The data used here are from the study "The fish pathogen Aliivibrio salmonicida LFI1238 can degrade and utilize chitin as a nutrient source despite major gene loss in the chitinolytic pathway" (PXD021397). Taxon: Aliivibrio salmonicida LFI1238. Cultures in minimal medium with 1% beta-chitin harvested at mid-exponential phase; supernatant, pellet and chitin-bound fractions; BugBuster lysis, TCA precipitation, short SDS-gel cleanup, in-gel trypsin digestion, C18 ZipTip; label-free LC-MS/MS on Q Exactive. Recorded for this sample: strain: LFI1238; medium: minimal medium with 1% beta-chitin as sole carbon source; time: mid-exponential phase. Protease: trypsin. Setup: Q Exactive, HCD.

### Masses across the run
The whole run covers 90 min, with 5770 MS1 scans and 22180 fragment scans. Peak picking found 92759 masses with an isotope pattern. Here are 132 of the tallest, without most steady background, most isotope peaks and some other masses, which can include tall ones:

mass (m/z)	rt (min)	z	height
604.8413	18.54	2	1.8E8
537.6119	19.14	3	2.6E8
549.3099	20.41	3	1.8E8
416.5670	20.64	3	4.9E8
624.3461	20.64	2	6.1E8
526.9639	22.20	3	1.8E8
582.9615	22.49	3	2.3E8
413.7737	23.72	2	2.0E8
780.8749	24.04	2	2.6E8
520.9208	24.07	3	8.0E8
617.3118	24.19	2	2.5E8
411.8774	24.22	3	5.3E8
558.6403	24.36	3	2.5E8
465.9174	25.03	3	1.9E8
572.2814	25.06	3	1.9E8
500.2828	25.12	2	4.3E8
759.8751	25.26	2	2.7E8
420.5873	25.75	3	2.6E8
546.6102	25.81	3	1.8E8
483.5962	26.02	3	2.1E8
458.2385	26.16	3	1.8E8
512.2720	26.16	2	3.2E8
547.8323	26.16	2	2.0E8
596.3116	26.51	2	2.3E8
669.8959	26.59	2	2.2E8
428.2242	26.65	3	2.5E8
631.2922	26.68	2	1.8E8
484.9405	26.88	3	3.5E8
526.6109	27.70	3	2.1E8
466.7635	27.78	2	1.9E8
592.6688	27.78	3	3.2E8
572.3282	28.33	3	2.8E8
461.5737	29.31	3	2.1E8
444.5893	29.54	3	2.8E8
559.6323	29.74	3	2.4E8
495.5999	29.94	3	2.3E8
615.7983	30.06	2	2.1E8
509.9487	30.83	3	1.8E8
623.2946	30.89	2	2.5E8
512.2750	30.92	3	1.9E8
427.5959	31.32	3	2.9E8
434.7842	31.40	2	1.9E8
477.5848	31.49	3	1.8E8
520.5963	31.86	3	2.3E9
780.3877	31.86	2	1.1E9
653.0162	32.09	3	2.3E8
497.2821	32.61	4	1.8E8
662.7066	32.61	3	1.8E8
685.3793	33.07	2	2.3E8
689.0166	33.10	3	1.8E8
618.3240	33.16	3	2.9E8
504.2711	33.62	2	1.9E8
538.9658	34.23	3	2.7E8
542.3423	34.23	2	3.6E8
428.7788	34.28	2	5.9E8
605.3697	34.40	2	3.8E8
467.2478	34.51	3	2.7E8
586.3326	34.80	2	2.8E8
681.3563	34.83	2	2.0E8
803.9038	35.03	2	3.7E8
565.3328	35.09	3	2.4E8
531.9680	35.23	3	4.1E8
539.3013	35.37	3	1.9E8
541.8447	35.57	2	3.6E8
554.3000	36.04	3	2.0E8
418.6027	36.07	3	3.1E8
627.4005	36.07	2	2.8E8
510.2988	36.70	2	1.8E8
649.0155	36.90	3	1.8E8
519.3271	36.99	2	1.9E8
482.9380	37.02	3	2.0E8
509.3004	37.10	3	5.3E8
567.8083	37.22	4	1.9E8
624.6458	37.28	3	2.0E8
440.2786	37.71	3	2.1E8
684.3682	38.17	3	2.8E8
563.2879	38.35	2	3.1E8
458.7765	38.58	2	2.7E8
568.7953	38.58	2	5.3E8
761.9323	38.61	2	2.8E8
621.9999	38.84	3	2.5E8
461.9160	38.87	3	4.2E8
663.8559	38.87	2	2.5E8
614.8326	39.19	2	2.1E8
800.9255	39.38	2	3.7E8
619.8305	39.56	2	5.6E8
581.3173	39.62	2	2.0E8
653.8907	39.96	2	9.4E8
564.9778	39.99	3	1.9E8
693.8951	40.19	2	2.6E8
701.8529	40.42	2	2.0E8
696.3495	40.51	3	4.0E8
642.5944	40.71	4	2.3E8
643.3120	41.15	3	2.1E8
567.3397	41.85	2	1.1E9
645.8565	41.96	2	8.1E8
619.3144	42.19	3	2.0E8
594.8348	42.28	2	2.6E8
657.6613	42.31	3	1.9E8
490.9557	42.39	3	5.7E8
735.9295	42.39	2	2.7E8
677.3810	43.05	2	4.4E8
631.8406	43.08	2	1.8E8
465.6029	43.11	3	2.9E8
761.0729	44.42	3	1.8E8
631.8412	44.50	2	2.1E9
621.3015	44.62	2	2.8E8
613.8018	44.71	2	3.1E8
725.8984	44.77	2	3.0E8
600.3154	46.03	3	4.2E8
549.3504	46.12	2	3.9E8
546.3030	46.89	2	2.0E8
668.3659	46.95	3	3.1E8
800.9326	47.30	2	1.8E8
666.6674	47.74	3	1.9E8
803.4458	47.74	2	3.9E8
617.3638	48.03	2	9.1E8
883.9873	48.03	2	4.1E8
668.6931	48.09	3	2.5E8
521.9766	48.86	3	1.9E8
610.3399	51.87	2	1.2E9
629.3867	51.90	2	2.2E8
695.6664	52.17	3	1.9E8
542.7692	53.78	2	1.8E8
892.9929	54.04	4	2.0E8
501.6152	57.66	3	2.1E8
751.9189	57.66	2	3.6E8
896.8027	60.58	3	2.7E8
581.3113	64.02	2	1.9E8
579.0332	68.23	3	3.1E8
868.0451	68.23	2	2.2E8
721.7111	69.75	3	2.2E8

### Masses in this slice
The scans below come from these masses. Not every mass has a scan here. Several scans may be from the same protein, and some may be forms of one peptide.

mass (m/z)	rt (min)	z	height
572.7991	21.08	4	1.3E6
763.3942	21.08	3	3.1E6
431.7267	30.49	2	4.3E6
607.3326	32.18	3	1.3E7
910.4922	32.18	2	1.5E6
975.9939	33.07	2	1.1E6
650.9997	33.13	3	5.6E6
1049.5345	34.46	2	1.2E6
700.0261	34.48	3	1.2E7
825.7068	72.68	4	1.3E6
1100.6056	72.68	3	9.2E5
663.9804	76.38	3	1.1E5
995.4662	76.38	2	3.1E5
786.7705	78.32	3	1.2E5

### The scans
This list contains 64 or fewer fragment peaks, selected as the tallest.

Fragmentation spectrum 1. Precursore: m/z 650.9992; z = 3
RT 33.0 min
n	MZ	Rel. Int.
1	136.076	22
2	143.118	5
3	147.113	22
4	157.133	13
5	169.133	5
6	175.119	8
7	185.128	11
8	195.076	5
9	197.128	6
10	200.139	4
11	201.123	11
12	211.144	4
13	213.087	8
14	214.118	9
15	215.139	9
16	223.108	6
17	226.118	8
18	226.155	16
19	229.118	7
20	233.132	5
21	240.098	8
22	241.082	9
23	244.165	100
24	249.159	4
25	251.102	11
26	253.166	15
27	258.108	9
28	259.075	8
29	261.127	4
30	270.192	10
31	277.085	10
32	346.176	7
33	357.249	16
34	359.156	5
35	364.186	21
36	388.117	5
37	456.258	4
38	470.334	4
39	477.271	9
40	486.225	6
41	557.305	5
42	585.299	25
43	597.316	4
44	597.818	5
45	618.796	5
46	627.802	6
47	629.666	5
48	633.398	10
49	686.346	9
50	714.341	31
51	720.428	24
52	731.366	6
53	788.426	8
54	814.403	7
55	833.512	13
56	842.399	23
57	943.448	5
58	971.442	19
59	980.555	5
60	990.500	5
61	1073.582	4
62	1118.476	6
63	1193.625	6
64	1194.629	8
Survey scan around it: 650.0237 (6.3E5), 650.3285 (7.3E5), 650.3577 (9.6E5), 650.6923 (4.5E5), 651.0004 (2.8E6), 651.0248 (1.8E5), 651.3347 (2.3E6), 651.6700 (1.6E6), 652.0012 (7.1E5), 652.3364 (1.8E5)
Interpreted peaks: {"y1 +K": 147.113, "y2 +P": 244.165, "y3 +L": 357.249, "y4 +L": 470.334, "y5 +Y": 633.398, "y6 +S": 720.428, "y7 +L": 833.512, "y8 +M[Oxidation]": 980.555, "b2 +IR": 270.192, "b4 +EG": 456.258, "b5 +E": 585.299, "b6 +E": 714.341, "b7 +Q": 842.399, "b8 +E": 971.442, "b8++": 486.225, "b9 +M[Oxidation]": 1118.476, "y2-H2O": 226.155, "b2-NH3": 253.166, "a5": 557.305, "a6": 686.346, "a7": 814.403, "a8": 943.448, "precursor-CH4SO+++": 629.666, "int LS": 201.123, "int LP": 211.144, "int SY-CO": 223.108, "int M[Oxidation]L-CO": 233.132, "int EQ-H2O": 240.098, "int SY": 251.102, "int EQ": 258.108, "int EM[Oxidation]-H2O": 259.075, "int M[Oxidation]L": 261.127, "int EM[Oxidation]": 277.085, "int LSY-H2O": 346.176, "int LSY": 364.186, "int LSYL": 477.271, "Imm-Y": 136.076}
Proposed peptides:
1. IREGEEQEM[Oxidation]LSYLLPK: secure
From: Ribonuclease E (rne, B6EIZ2)

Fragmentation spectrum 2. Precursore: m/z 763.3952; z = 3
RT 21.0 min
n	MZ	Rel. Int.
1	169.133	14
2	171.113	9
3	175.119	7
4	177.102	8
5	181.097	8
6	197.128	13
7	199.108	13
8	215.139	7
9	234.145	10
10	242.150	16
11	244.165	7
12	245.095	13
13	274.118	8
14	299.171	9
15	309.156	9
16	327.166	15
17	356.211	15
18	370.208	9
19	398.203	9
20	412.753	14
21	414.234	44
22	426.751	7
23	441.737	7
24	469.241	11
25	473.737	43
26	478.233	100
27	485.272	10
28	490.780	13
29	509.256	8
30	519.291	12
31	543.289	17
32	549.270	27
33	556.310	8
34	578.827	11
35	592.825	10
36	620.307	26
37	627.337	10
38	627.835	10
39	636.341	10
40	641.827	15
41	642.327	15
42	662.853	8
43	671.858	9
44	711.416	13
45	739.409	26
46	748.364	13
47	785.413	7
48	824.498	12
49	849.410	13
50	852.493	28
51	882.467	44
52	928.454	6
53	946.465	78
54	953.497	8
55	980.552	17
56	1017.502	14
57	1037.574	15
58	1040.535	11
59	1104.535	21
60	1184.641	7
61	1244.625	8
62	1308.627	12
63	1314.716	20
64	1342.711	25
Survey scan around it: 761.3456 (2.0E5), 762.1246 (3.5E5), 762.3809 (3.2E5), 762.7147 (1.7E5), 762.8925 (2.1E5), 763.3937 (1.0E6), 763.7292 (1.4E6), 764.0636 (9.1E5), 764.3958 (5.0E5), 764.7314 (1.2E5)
Interpreted peaks: {"y2 +SK": 234.145, "y4 +PM[Oxidation]": 478.233, "y5 +A": 549.270, "y6 +A": 620.307, "y7 +Q": 748.364, "y8 +T": 849.410, "y9 +P": 946.465, "y9++": 473.737, "y10 +A": 1017.502, "y10++": 509.256, "y11 +S": 1104.535, "y13 +GF": 1308.627, "b4": 543.289, "b6 +PV": 739.409, "b6++": 370.208, "b7 +L": 852.493, "b7++": 426.751, "b8 +Q": 980.552, "b8++": 490.780, "b9 +G": 1037.574, "b9++": 519.291, "b10 +F": 1184.641, "b10++": 592.825, "b11++ +S": 636.341, "b12 +A": 1342.711, "b12++": 671.858, "y4-CH4SO": 414.234, "y5-CH4SO": 485.272, "y6-CH4SO": 556.310, "y8-CH4SO": 785.413, "y9-CH4SO": 882.467, "y9-H2O": 928.454, "y9-CH4SO++": 441.737, "y11-CH4SO": 1040.535, "y13-CH4SO": 1244.625, "b11-H2O++": 627.337, "b12-H2O++": 662.853, "a6": 711.416, "a7": 824.498, "a12": 1314.716, "int PV-CO": 169.133, "int PT-CO": 171.113, "int PT-H2O": 181.097, "int PV": 197.128, "int PT": 199.108, "int LQ": 242.150, "int PM[Oxidation]": 245.095, "int LQG": 299.171, "int PTQ-H2O": 309.156, "int PTQ": 327.166, "int APTQ": 398.203, "int PTQAA": 469.241, "b11-H2O++ iso1": 627.835}
Proposed peptides:
1. KREEPVLQGFSAPTQAAPM[Oxidation]SK: secure
From: Ribonuclease E (rne, B6EIZ2)

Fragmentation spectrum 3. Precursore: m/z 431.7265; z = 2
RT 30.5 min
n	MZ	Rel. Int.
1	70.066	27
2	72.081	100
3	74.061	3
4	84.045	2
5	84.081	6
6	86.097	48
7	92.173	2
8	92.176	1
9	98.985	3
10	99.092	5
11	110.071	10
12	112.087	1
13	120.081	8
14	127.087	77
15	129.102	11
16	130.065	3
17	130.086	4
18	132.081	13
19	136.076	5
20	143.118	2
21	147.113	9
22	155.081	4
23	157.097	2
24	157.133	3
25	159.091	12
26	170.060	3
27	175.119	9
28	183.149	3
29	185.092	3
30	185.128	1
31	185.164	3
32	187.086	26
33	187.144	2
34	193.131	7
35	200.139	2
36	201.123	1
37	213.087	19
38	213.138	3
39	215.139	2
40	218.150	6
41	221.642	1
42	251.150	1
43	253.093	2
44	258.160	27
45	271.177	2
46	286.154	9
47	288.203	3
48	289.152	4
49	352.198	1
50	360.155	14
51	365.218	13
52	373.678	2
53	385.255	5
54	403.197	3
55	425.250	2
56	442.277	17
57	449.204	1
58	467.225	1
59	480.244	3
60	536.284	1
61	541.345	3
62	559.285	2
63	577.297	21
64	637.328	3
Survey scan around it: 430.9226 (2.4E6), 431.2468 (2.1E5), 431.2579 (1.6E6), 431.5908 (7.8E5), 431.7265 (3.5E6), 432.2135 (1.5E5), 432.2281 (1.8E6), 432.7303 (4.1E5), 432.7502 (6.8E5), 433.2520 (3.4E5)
Interpreted peaks: {"y1 +K": 147.113, "y2 +A": 218.150, "y3 +F": 365.218, "y4 +D": 480.244, "y5 +P": 577.297, "y5++": 289.152, "b2 +VW": 286.154, "y1-H2O": 129.102, "y1-NH3": 130.086, "y2-H2O": 200.139, "y2-NH3": 201.123, "y5-H2O": 559.285, "y6-NH3++": 373.678, "a2": 258.160, "int PD-CO": 185.092, "int PD": 213.087, "int PDF": 360.155, "Imm-P": 70.066, "Imm-V": 72.081, "Imm-K-NH3": 84.081, "Imm-F": 120.081, "Imm-W": 159.091}
Proposed peptides:
1. VWPDFAK: secure
From: Ribonuclease E (rne, B6EIZ2)

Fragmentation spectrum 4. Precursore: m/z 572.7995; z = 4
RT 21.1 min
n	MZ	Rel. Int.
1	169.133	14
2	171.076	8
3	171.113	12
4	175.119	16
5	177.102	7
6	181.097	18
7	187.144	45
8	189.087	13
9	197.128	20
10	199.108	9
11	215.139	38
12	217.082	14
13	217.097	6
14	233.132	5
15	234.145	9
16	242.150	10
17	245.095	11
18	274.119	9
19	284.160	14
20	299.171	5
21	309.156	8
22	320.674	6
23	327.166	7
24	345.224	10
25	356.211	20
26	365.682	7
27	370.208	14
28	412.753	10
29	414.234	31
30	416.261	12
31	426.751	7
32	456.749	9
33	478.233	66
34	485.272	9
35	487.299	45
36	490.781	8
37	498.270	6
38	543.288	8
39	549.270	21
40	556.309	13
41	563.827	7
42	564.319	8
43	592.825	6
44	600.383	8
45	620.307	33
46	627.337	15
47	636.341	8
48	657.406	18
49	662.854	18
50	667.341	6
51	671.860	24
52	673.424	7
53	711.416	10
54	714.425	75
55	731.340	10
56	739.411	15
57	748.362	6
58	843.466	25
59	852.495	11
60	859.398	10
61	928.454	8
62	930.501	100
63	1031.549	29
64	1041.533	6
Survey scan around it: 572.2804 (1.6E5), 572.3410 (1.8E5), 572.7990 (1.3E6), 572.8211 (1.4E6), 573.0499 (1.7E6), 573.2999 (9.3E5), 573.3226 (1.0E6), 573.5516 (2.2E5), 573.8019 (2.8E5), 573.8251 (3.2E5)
The same neutral mass as scan 2, at another charge and at about the same time. The peaks in common include scan 2's b10++, b11++, b12++, y2, y4, y5, y6 and y7.
Interpreted peaks: {"y2 +SK": 234.145, "y4 +PM[Oxidation]": 478.233, "y5 +A": 549.270, "y6 +A": 620.307, "y7 +Q": 748.362, "b4": 543.288, "b5++ +P": 320.674, "b6 +V": 739.411, "b6++": 370.208, "b7 +L": 852.495, "b7++": 426.751, "b8++ +Q": 490.781, "b10++ +GF": 592.825, "b11++ +S": 636.341, "b12++ +A": 671.860, "y4-CH4SO": 414.234, "y5-CH4SO": 485.272, "y6-CH4SO": 556.309, "y7-NH3": 731.340, "y7-H2O++": 365.682, "y9-H2O": 928.454, "b11-H2O++": 627.337, "b12-H2O++": 662.854, "a6": 711.416, "int LQG": 299.171, "int PTQ-H2O": 309.156, "int PTQ": 327.166}
Proposed peptides:
1. KREEPVLQGFSAPTQAAPM[Oxidation]SK: secure
From: Ribonuclease E (rne, B6EIZ2)

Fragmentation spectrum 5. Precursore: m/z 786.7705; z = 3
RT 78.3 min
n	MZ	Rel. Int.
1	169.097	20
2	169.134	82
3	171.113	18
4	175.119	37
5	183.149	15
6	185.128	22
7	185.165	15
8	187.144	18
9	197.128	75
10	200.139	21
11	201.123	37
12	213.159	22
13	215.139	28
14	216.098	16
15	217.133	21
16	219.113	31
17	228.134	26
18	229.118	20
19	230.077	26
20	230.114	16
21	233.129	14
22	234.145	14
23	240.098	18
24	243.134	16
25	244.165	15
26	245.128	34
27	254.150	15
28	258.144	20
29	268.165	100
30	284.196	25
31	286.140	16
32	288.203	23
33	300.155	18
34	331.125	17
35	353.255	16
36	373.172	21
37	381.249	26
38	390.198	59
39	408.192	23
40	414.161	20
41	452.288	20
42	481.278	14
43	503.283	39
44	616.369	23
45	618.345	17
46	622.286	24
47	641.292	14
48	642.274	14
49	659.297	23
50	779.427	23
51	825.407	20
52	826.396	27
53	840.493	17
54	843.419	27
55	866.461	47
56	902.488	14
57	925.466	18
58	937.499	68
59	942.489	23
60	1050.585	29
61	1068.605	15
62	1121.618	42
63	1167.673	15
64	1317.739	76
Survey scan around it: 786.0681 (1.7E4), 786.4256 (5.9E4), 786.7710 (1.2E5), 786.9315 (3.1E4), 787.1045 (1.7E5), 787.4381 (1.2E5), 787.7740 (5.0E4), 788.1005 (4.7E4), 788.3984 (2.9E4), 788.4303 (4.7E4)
Interpreted peaks: {"y3 +NEK": 390.198, "y4 +L": 503.283, "y5 +L": 616.369, "y6 +Y": 779.427, "y7 +S": 866.461, "y8 +A": 937.499, "y9 +I": 1050.585, "y10 +A": 1121.618, "y12 +PV": 1317.739, "b2 +DN": 230.077, "b3 +T": 331.125, "b6 +TQV": 659.297, "b8 +LA": 843.419, "b9 +V": 942.489, "y2-H2O": 258.144, "y3-NH3": 373.172, "b4-H2O": 414.161, "b6-H2O": 641.292, "b6-NH3": 642.274, "b8-H2O": 825.407, "b8-NH3": 826.396, "b9-NH3": 925.466, "int PVA": 268.165, "int VLA": 284.196, "int PVAI": 381.249, "int PVAIA": 452.288}
Proposed peptides:
1. DNTTQVLAVVPVAIASYLLNEK: secure
From: Ribonuclease E (rne, B6EIZ2)

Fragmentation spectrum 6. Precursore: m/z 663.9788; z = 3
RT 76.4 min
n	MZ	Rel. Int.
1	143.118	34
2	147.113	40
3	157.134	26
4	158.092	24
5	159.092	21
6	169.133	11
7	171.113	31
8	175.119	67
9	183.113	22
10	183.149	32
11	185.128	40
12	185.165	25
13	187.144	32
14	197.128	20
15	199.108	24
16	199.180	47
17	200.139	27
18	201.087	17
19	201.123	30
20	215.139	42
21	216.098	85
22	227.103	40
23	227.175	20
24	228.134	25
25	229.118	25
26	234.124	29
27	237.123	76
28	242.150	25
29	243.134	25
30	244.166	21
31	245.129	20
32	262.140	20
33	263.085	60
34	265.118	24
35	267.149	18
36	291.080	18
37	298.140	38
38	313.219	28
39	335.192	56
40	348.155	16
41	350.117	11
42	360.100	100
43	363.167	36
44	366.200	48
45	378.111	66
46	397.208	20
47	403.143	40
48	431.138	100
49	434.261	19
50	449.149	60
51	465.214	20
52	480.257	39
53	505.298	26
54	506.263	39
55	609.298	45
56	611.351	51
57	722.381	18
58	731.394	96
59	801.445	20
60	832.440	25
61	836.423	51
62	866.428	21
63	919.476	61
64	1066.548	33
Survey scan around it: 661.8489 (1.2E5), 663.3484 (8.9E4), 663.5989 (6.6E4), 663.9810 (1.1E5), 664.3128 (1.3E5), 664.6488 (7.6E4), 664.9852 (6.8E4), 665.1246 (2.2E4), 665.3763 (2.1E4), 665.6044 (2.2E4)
Interpreted peaks: {"y1 +K": 147.113, "y3 +ST": 335.192, "y4 +V": 434.261, "y5 +A": 505.298, "y7 +PE": 731.394, "y7++": 366.200, "y8 +T": 832.440, "y9 +S": 919.476, "y10 +F": 1066.548, "b2 +C[Pyro-carbamidomethyl]F": 291.080, "b3 +S": 378.111, "b4 +A": 449.149, "b3-H2O": 360.100, "b4-H2O": 431.138, "a2": 263.085, "a3": 350.117, "int PEA": 298.140, "int TNF": 363.167, "int PEAV": 397.208}
Proposed peptides:
1. C[Pyro-carbamidomethyl]FSAITNFFSTPEAVSTK: favoured
From: Ribonuclease E (rne, B6EIZ2), if the peptide is right

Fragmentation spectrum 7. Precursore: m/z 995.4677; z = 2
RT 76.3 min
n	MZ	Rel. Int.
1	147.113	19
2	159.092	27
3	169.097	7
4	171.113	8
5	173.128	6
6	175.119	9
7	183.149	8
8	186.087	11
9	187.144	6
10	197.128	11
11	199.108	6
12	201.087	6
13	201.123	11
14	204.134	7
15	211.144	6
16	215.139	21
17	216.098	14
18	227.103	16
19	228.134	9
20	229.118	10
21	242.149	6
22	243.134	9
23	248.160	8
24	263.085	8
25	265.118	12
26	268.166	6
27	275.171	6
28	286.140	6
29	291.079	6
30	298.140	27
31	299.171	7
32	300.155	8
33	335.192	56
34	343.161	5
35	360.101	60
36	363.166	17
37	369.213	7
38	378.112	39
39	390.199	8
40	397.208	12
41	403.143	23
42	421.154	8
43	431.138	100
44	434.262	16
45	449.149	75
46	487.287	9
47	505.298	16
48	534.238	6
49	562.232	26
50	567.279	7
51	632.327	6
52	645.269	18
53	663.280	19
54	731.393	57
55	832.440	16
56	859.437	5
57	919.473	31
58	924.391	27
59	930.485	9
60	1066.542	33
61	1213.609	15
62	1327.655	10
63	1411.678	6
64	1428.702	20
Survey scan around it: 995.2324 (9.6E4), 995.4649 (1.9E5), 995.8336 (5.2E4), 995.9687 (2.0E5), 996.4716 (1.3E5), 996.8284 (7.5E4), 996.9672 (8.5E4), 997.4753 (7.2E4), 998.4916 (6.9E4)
Interpreted peaks: {"y1 +K": 147.113, "y2 +T": 248.160, "y3 +S": 335.192, "y4 +V": 434.262, "y5 +A": 505.298, "y7 +PE": 731.393, "y8 +T": 832.440, "y9 +S": 919.473, "y10 +F": 1066.542, "y11 +F": 1213.609, "y12 +N": 1327.655, "y13 +T": 1428.702, "b2 +C[Pyro-carbamidomethyl]F": 291.079, "b3 +S": 378.112, "b4 +A": 449.149, "b5 +I": 562.232, "b6 +T": 663.280, "b8 +NF": 924.391, "y5-H2O": 487.287, "y13-NH3": 1411.678, "b3-H2O": 360.101, "b4-H2O": 431.138, "b6-H2O": 645.269, "a2": 263.085, "a4": 421.154, "a5": 534.238, "int AV": 171.113, "int IT-CO": 187.144, "int IT-H2O": 197.128, "int TP": 199.108, "int EA": 201.087, "int IT": 215.139, "int TN": 216.098, "int PE": 227.103, "int STP": 286.140, "int PEA": 298.140, "int EAV": 300.155, "int TNF": 363.166, "int PEAV": 397.208}
Proposed peptides:
1. C[Pyro-carbamidomethyl]FSAITNFFSTPEAVSTK: favoured
From: Ribonuclease E (rne, B6EIZ2), if the peptide is right

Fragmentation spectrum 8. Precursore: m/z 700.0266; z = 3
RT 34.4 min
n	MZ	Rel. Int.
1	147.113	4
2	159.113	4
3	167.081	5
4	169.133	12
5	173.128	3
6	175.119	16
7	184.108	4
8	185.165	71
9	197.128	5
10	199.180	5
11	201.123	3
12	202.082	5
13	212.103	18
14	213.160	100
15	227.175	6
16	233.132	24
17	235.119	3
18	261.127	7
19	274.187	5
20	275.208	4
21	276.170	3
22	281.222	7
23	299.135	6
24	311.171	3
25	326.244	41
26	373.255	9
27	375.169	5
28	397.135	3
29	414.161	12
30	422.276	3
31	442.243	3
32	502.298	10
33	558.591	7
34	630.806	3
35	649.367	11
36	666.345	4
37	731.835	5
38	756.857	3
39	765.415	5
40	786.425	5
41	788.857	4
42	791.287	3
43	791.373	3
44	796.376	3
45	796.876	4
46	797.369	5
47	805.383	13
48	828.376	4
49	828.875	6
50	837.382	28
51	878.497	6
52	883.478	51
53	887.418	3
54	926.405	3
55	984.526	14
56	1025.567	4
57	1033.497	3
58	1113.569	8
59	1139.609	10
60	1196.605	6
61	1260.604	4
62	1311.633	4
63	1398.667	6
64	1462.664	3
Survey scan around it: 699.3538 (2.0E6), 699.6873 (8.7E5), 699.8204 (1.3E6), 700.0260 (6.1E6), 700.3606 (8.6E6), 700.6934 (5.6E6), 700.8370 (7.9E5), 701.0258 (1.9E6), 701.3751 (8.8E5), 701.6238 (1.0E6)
Interpreted peaks: {"y1 +R": 175.119, "y2 +V": 274.187, "y3 +V": 373.255, "y4 +E": 502.298, "y5 +F": 649.367, "y6 +H": 786.425, "y7 +P": 883.478, "y7++": 442.243, "y8 +T": 984.526, "y9 +E": 1113.569, "y10 +M[Oxidation]": 1260.604, "y10++": 630.806, "y12 +SD": 1462.664, "y12++": 731.835, "y13++ +N": 788.857, "y14++ +P": 837.382, "b2 +VI": 213.160, "b3 +I": 326.244, "y10-CH4SO": 1196.605, "y11-CH4SO": 1311.633, "y12-CH4SO": 1398.667, "y13-CH4SO++": 756.857, "y14-CH4SO++": 805.383, "y14-H2O++": 828.376, "y14-NH3++": 828.875, "a2": 185.165, "int VP-CO": 169.133, "int PN-CO": 184.108, "int VP": 197.128, "int II-CO": 199.180, "int NS": 202.082, "int PN": 212.103, "int II": 227.175, "int PH": 235.119, "int PNS": 299.135, "int VPN": 311.171, "int PNSD": 414.161}
Proposed peptides:
1. VIIVPNSDM[Oxidation]ETPHFEVVR: secure
From: Ribonuclease E (rne, B6EIZ2)
Likely co-fragmented peptide: M[Oxidation]INFLVDEFKK (2+), giving y1 147.113, b2 261.127, y2 275.208, b3 375.169, y3 422.276, y5 666.345, y6 765.415, y7 878.497, y8 1025.567, y9 1139.609

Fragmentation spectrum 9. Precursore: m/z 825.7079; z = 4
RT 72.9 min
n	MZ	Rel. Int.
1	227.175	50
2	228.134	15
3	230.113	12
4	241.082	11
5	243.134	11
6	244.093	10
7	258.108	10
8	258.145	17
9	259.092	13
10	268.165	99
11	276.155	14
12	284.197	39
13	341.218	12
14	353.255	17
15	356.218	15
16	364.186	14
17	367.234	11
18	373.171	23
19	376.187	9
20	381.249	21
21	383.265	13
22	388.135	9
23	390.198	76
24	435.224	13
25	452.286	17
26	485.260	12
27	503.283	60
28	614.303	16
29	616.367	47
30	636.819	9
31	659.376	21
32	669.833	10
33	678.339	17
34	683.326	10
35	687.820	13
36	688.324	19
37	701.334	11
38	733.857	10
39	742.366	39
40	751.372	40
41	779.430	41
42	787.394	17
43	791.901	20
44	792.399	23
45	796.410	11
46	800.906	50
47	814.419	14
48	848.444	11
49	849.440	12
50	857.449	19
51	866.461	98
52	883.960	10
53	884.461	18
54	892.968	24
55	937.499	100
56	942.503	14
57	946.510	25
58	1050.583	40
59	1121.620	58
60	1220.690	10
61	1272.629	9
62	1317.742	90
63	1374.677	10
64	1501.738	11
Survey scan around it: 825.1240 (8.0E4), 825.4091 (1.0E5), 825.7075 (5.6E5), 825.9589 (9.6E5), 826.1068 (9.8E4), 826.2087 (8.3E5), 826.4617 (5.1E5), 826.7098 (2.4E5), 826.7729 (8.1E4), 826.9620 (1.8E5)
Against scan 5, the neutral mass is about 941.51 Da heavier. Recurring here: that scan's y4, y5, y6, y7, y8, y9, y10 and y12. Shifted by that mass: that scan's b3 to 1272.629 (b11 here).
Interpreted peaks: {"y2 +EK": 276.155, "y3 +N": 390.198, "y4 +L": 503.283, "y5 +L": 616.367, "y6 +Y": 779.430, "y7 +S": 866.461, "y8 +A": 937.499, "y9 +I": 1050.583, "y10 +A": 1121.620, "y11 +V": 1220.690, "y12 +P": 1317.742, "y12++": 659.376, "b2 +LI": 227.175, "b3 +E": 356.218, "b4 +E": 485.260, "b5 +E": 614.303, "b6 +S": 701.334, "b7 +L": 814.419, "b11": 1272.629, "b11++": 636.819, "b13 +TQ": 1501.738, "b13++": 751.372, "b14++ +V": 800.906, "b15++ +L": 857.449, "b16++ +A": 892.968, "y2-H2O": 258.145, "y3-NH3": 373.171, "y7-H2O": 848.444, "y7-NH3": 849.440, "b6-H2O": 683.326, "b7-H2O": 796.410, "b12-H2O++": 678.339, "b13-H2O++": 742.366, "b14-H2O++": 791.901, "b14-NH3++": 792.399, "b16-H2O++": 883.960, "b16-NH3++": 884.461, "int QV": 228.134, "int TQ": 230.113, "int EE-H2O": 241.082, "int IE": 243.134, "int NE": 244.093, "int EE": 259.092, "int PVA": 268.165, "int VLA": 284.197, "int QVL": 341.218, "int SYL": 364.186, "int AVVP": 367.234, "int PVAI": 381.249, "int VLAV": 383.265, "int EEE": 388.135, "int IASY": 435.224, "int PVAIA": 452.286}
Proposed peptides:
1. LIEEESLKDNTTQVLAVVPVAIASYLLNEK: secure
From: Ribonuclease E (rne, B6EIZ2)

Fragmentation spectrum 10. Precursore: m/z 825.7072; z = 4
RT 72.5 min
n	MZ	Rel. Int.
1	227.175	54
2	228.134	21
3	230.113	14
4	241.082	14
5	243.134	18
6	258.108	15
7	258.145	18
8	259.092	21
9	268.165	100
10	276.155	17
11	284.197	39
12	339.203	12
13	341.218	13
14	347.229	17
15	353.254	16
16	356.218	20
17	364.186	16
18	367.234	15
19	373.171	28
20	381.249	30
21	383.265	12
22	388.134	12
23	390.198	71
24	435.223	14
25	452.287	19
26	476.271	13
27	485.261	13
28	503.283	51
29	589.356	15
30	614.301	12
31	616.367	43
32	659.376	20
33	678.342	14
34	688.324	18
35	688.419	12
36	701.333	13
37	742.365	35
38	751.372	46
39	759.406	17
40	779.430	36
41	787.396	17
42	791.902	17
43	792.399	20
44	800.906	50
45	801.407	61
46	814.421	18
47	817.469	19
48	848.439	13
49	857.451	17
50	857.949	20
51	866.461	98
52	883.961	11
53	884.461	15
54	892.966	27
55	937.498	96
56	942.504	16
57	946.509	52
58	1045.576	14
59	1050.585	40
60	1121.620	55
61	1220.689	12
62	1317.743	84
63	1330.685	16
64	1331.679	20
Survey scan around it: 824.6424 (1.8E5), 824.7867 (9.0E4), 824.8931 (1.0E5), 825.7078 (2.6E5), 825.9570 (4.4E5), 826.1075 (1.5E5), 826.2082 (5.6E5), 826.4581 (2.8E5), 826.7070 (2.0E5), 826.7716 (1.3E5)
Same precursor as scan 9 and at about the same time. Recurring here: scan 9's y6, y7, y8, y9, y10, y11, y12 and y12++.
Interpreted peaks: {"y2 +EK": 276.155, "y3 +N": 390.198, "y4 +L": 503.283, "y5 +L": 616.367, "y6 +Y": 779.430, "y7 +S": 866.461, "y8 +A": 937.498, "y9 +I": 1050.585, "y10 +A": 1121.620, "y11 +V": 1220.689, "y12 +P": 1317.743, "y12++": 659.376, "b2 +LI": 227.175, "b3 +E": 356.218, "b4 +E": 485.261, "b5 +E": 614.301, "b6 +S": 701.333, "b7 +L": 814.421, "b13++": 751.372, "b14++ +V": 800.906, "b15++ +L": 857.451, "b16++ +A": 892.966, "y2-H2O": 258.145, "y3-NH3": 373.171, "b12-H2O++": 678.342, "b13-H2O++": 742.365, "b14-H2O++": 791.902, "b14-NH3++": 792.399, "b16-H2O++": 883.961, "b16-NH3++": 884.461, "int QV": 228.134, "int TQ": 230.113, "int EE-H2O": 241.082, "int IE": 243.134, "int EE": 259.092, "int PVA": 268.165, "int VLA": 284.197, "int QVL": 341.218, "int SYL": 364.186, "int AVVP": 367.234, "int PVAI": 381.249, "int VLAV": 383.265, "int EEE": 388.134, "int IASY": 435.223, "int PVAIA": 452.287, "b14++ iso1": 801.407, "b15++ iso1": 857.949}
Proposed peptides:
1. LIEEESLKDNTTQVLAVVPVAIASYLLNEK: secure
From: Ribonuclease E (rne, B6EIZ2)

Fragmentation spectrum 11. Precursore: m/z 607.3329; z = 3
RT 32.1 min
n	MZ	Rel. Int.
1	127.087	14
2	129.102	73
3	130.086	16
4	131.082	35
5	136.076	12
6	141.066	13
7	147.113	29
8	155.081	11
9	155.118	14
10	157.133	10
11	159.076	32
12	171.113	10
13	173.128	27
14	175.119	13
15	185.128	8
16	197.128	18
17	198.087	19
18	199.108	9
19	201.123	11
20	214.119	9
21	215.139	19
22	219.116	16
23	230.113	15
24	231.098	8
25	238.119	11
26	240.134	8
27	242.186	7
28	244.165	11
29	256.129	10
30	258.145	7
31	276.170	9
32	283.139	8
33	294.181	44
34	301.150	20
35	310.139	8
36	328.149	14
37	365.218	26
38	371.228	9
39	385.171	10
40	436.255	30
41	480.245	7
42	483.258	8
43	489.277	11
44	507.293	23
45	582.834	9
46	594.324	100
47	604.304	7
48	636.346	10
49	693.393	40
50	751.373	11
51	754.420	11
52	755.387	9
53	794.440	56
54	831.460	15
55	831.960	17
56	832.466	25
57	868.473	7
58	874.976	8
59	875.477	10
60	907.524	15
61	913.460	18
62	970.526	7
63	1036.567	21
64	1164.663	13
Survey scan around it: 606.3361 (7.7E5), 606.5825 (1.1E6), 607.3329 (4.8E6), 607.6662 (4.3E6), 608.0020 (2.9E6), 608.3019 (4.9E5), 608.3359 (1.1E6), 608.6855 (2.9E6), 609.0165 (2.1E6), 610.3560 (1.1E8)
Interpreted peaks: {"y1 +K": 147.113, "y2 +F": 294.181, "y3 +A": 365.218, "y4 +A": 436.255, "y5 +A": 507.293, "y6 +S": 594.324, "y7 +V": 693.393, "y8 +T": 794.440, "y9 +I": 907.524, "y10 +E": 1036.567, "y11 +K": 1164.663, "y11++": 582.834, "y14++ +TEI": 754.420, "y16++ +GP": 831.460, "y17++ +S": 874.976, "b2 +AS": 159.076, "b9": 913.460, "y1-H2O": 129.102, "y1-NH3": 130.086, "y2-H2O": 276.170, "b2-H2O": 141.066, "b3-H2O": 198.087, "b16-NH3++": 755.387, "a2": 131.082, "int GP-CO": 127.087, "int GP": 155.081, "int PT-CO": 171.113, "int TV-CO": 173.128, "int IT-H2O": 197.128, "int PT": 199.108, "int TV": 201.123, "int AAA": 214.119, "int IT": 215.139, "int SAA": 230.113, "int TE": 231.098, "int GPT-H2O": 238.119, "int KE-H2O": 240.134, "int IK": 242.186, "int GPT": 256.129, "int KE": 258.145, "int SAAA": 301.150, "int PTE-H2O": 310.139, "int PTE": 328.149, "int EIK": 371.228, "int GPTE": 385.171, "y16++ iso1": 831.960, "y16++ iso2": 832.466, "y17++ iso1": 875.477}
Proposed peptides:
1. ASGPTEIKEITVSAAAFK: secure
From: Ribonuclease E (rne, B6EIZ2)

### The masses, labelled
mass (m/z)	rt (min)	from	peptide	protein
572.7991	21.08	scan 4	KREEPVLQGFSAPTQAAPM[Oxidation]SK	rne
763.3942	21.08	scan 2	KREEPVLQGFSAPTQAAPM[Oxidation]SK	rne
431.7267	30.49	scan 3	VWPDFAK	rne
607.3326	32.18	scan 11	ASGPTEIKEITVSAAAFK	rne
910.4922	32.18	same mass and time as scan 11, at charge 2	ASGPTEIKEITVSAAAFK	rne
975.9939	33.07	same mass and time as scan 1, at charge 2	IREGEEQEM[Oxidation]LSYLLPK	rne
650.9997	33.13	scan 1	IREGEEQEM[Oxidation]LSYLLPK	rne
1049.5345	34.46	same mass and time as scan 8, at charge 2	VIIVPNSDM[Oxidation]ETPHFEVVR	rne
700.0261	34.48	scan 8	VIIVPNSDM[Oxidation]ETPHFEVVR	rne
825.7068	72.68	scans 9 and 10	LIEEESLKDNTTQVLAVVPVAIASYLLNEK	rne
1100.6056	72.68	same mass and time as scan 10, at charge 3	LIEEESLKDNTTQVLAVVPVAIASYLLNEK	rne
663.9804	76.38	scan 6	C[Pyro-carbamidomethyl]FSAITNFFSTPEAVSTK (uncertain)	rne, if the peptide is right
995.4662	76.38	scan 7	C[Pyro-carbamidomethyl]FSAITNFFSTPEAVSTK (uncertain)	rne, if the peptide is right
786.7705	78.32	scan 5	DNTTQVLAVVPVAIASYLLNEK	rne

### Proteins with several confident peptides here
- Scans 1, 2, 3, 4, 5, 8, 9, 10 and 11: 7 peptides of Ribonuclease E (rne, B6EIZ2). These scans cover residues 425-454, 469-502, 524-544, 814-820 and 970-987 of its 1015 residues. Scans 6 and 7 may belong here too.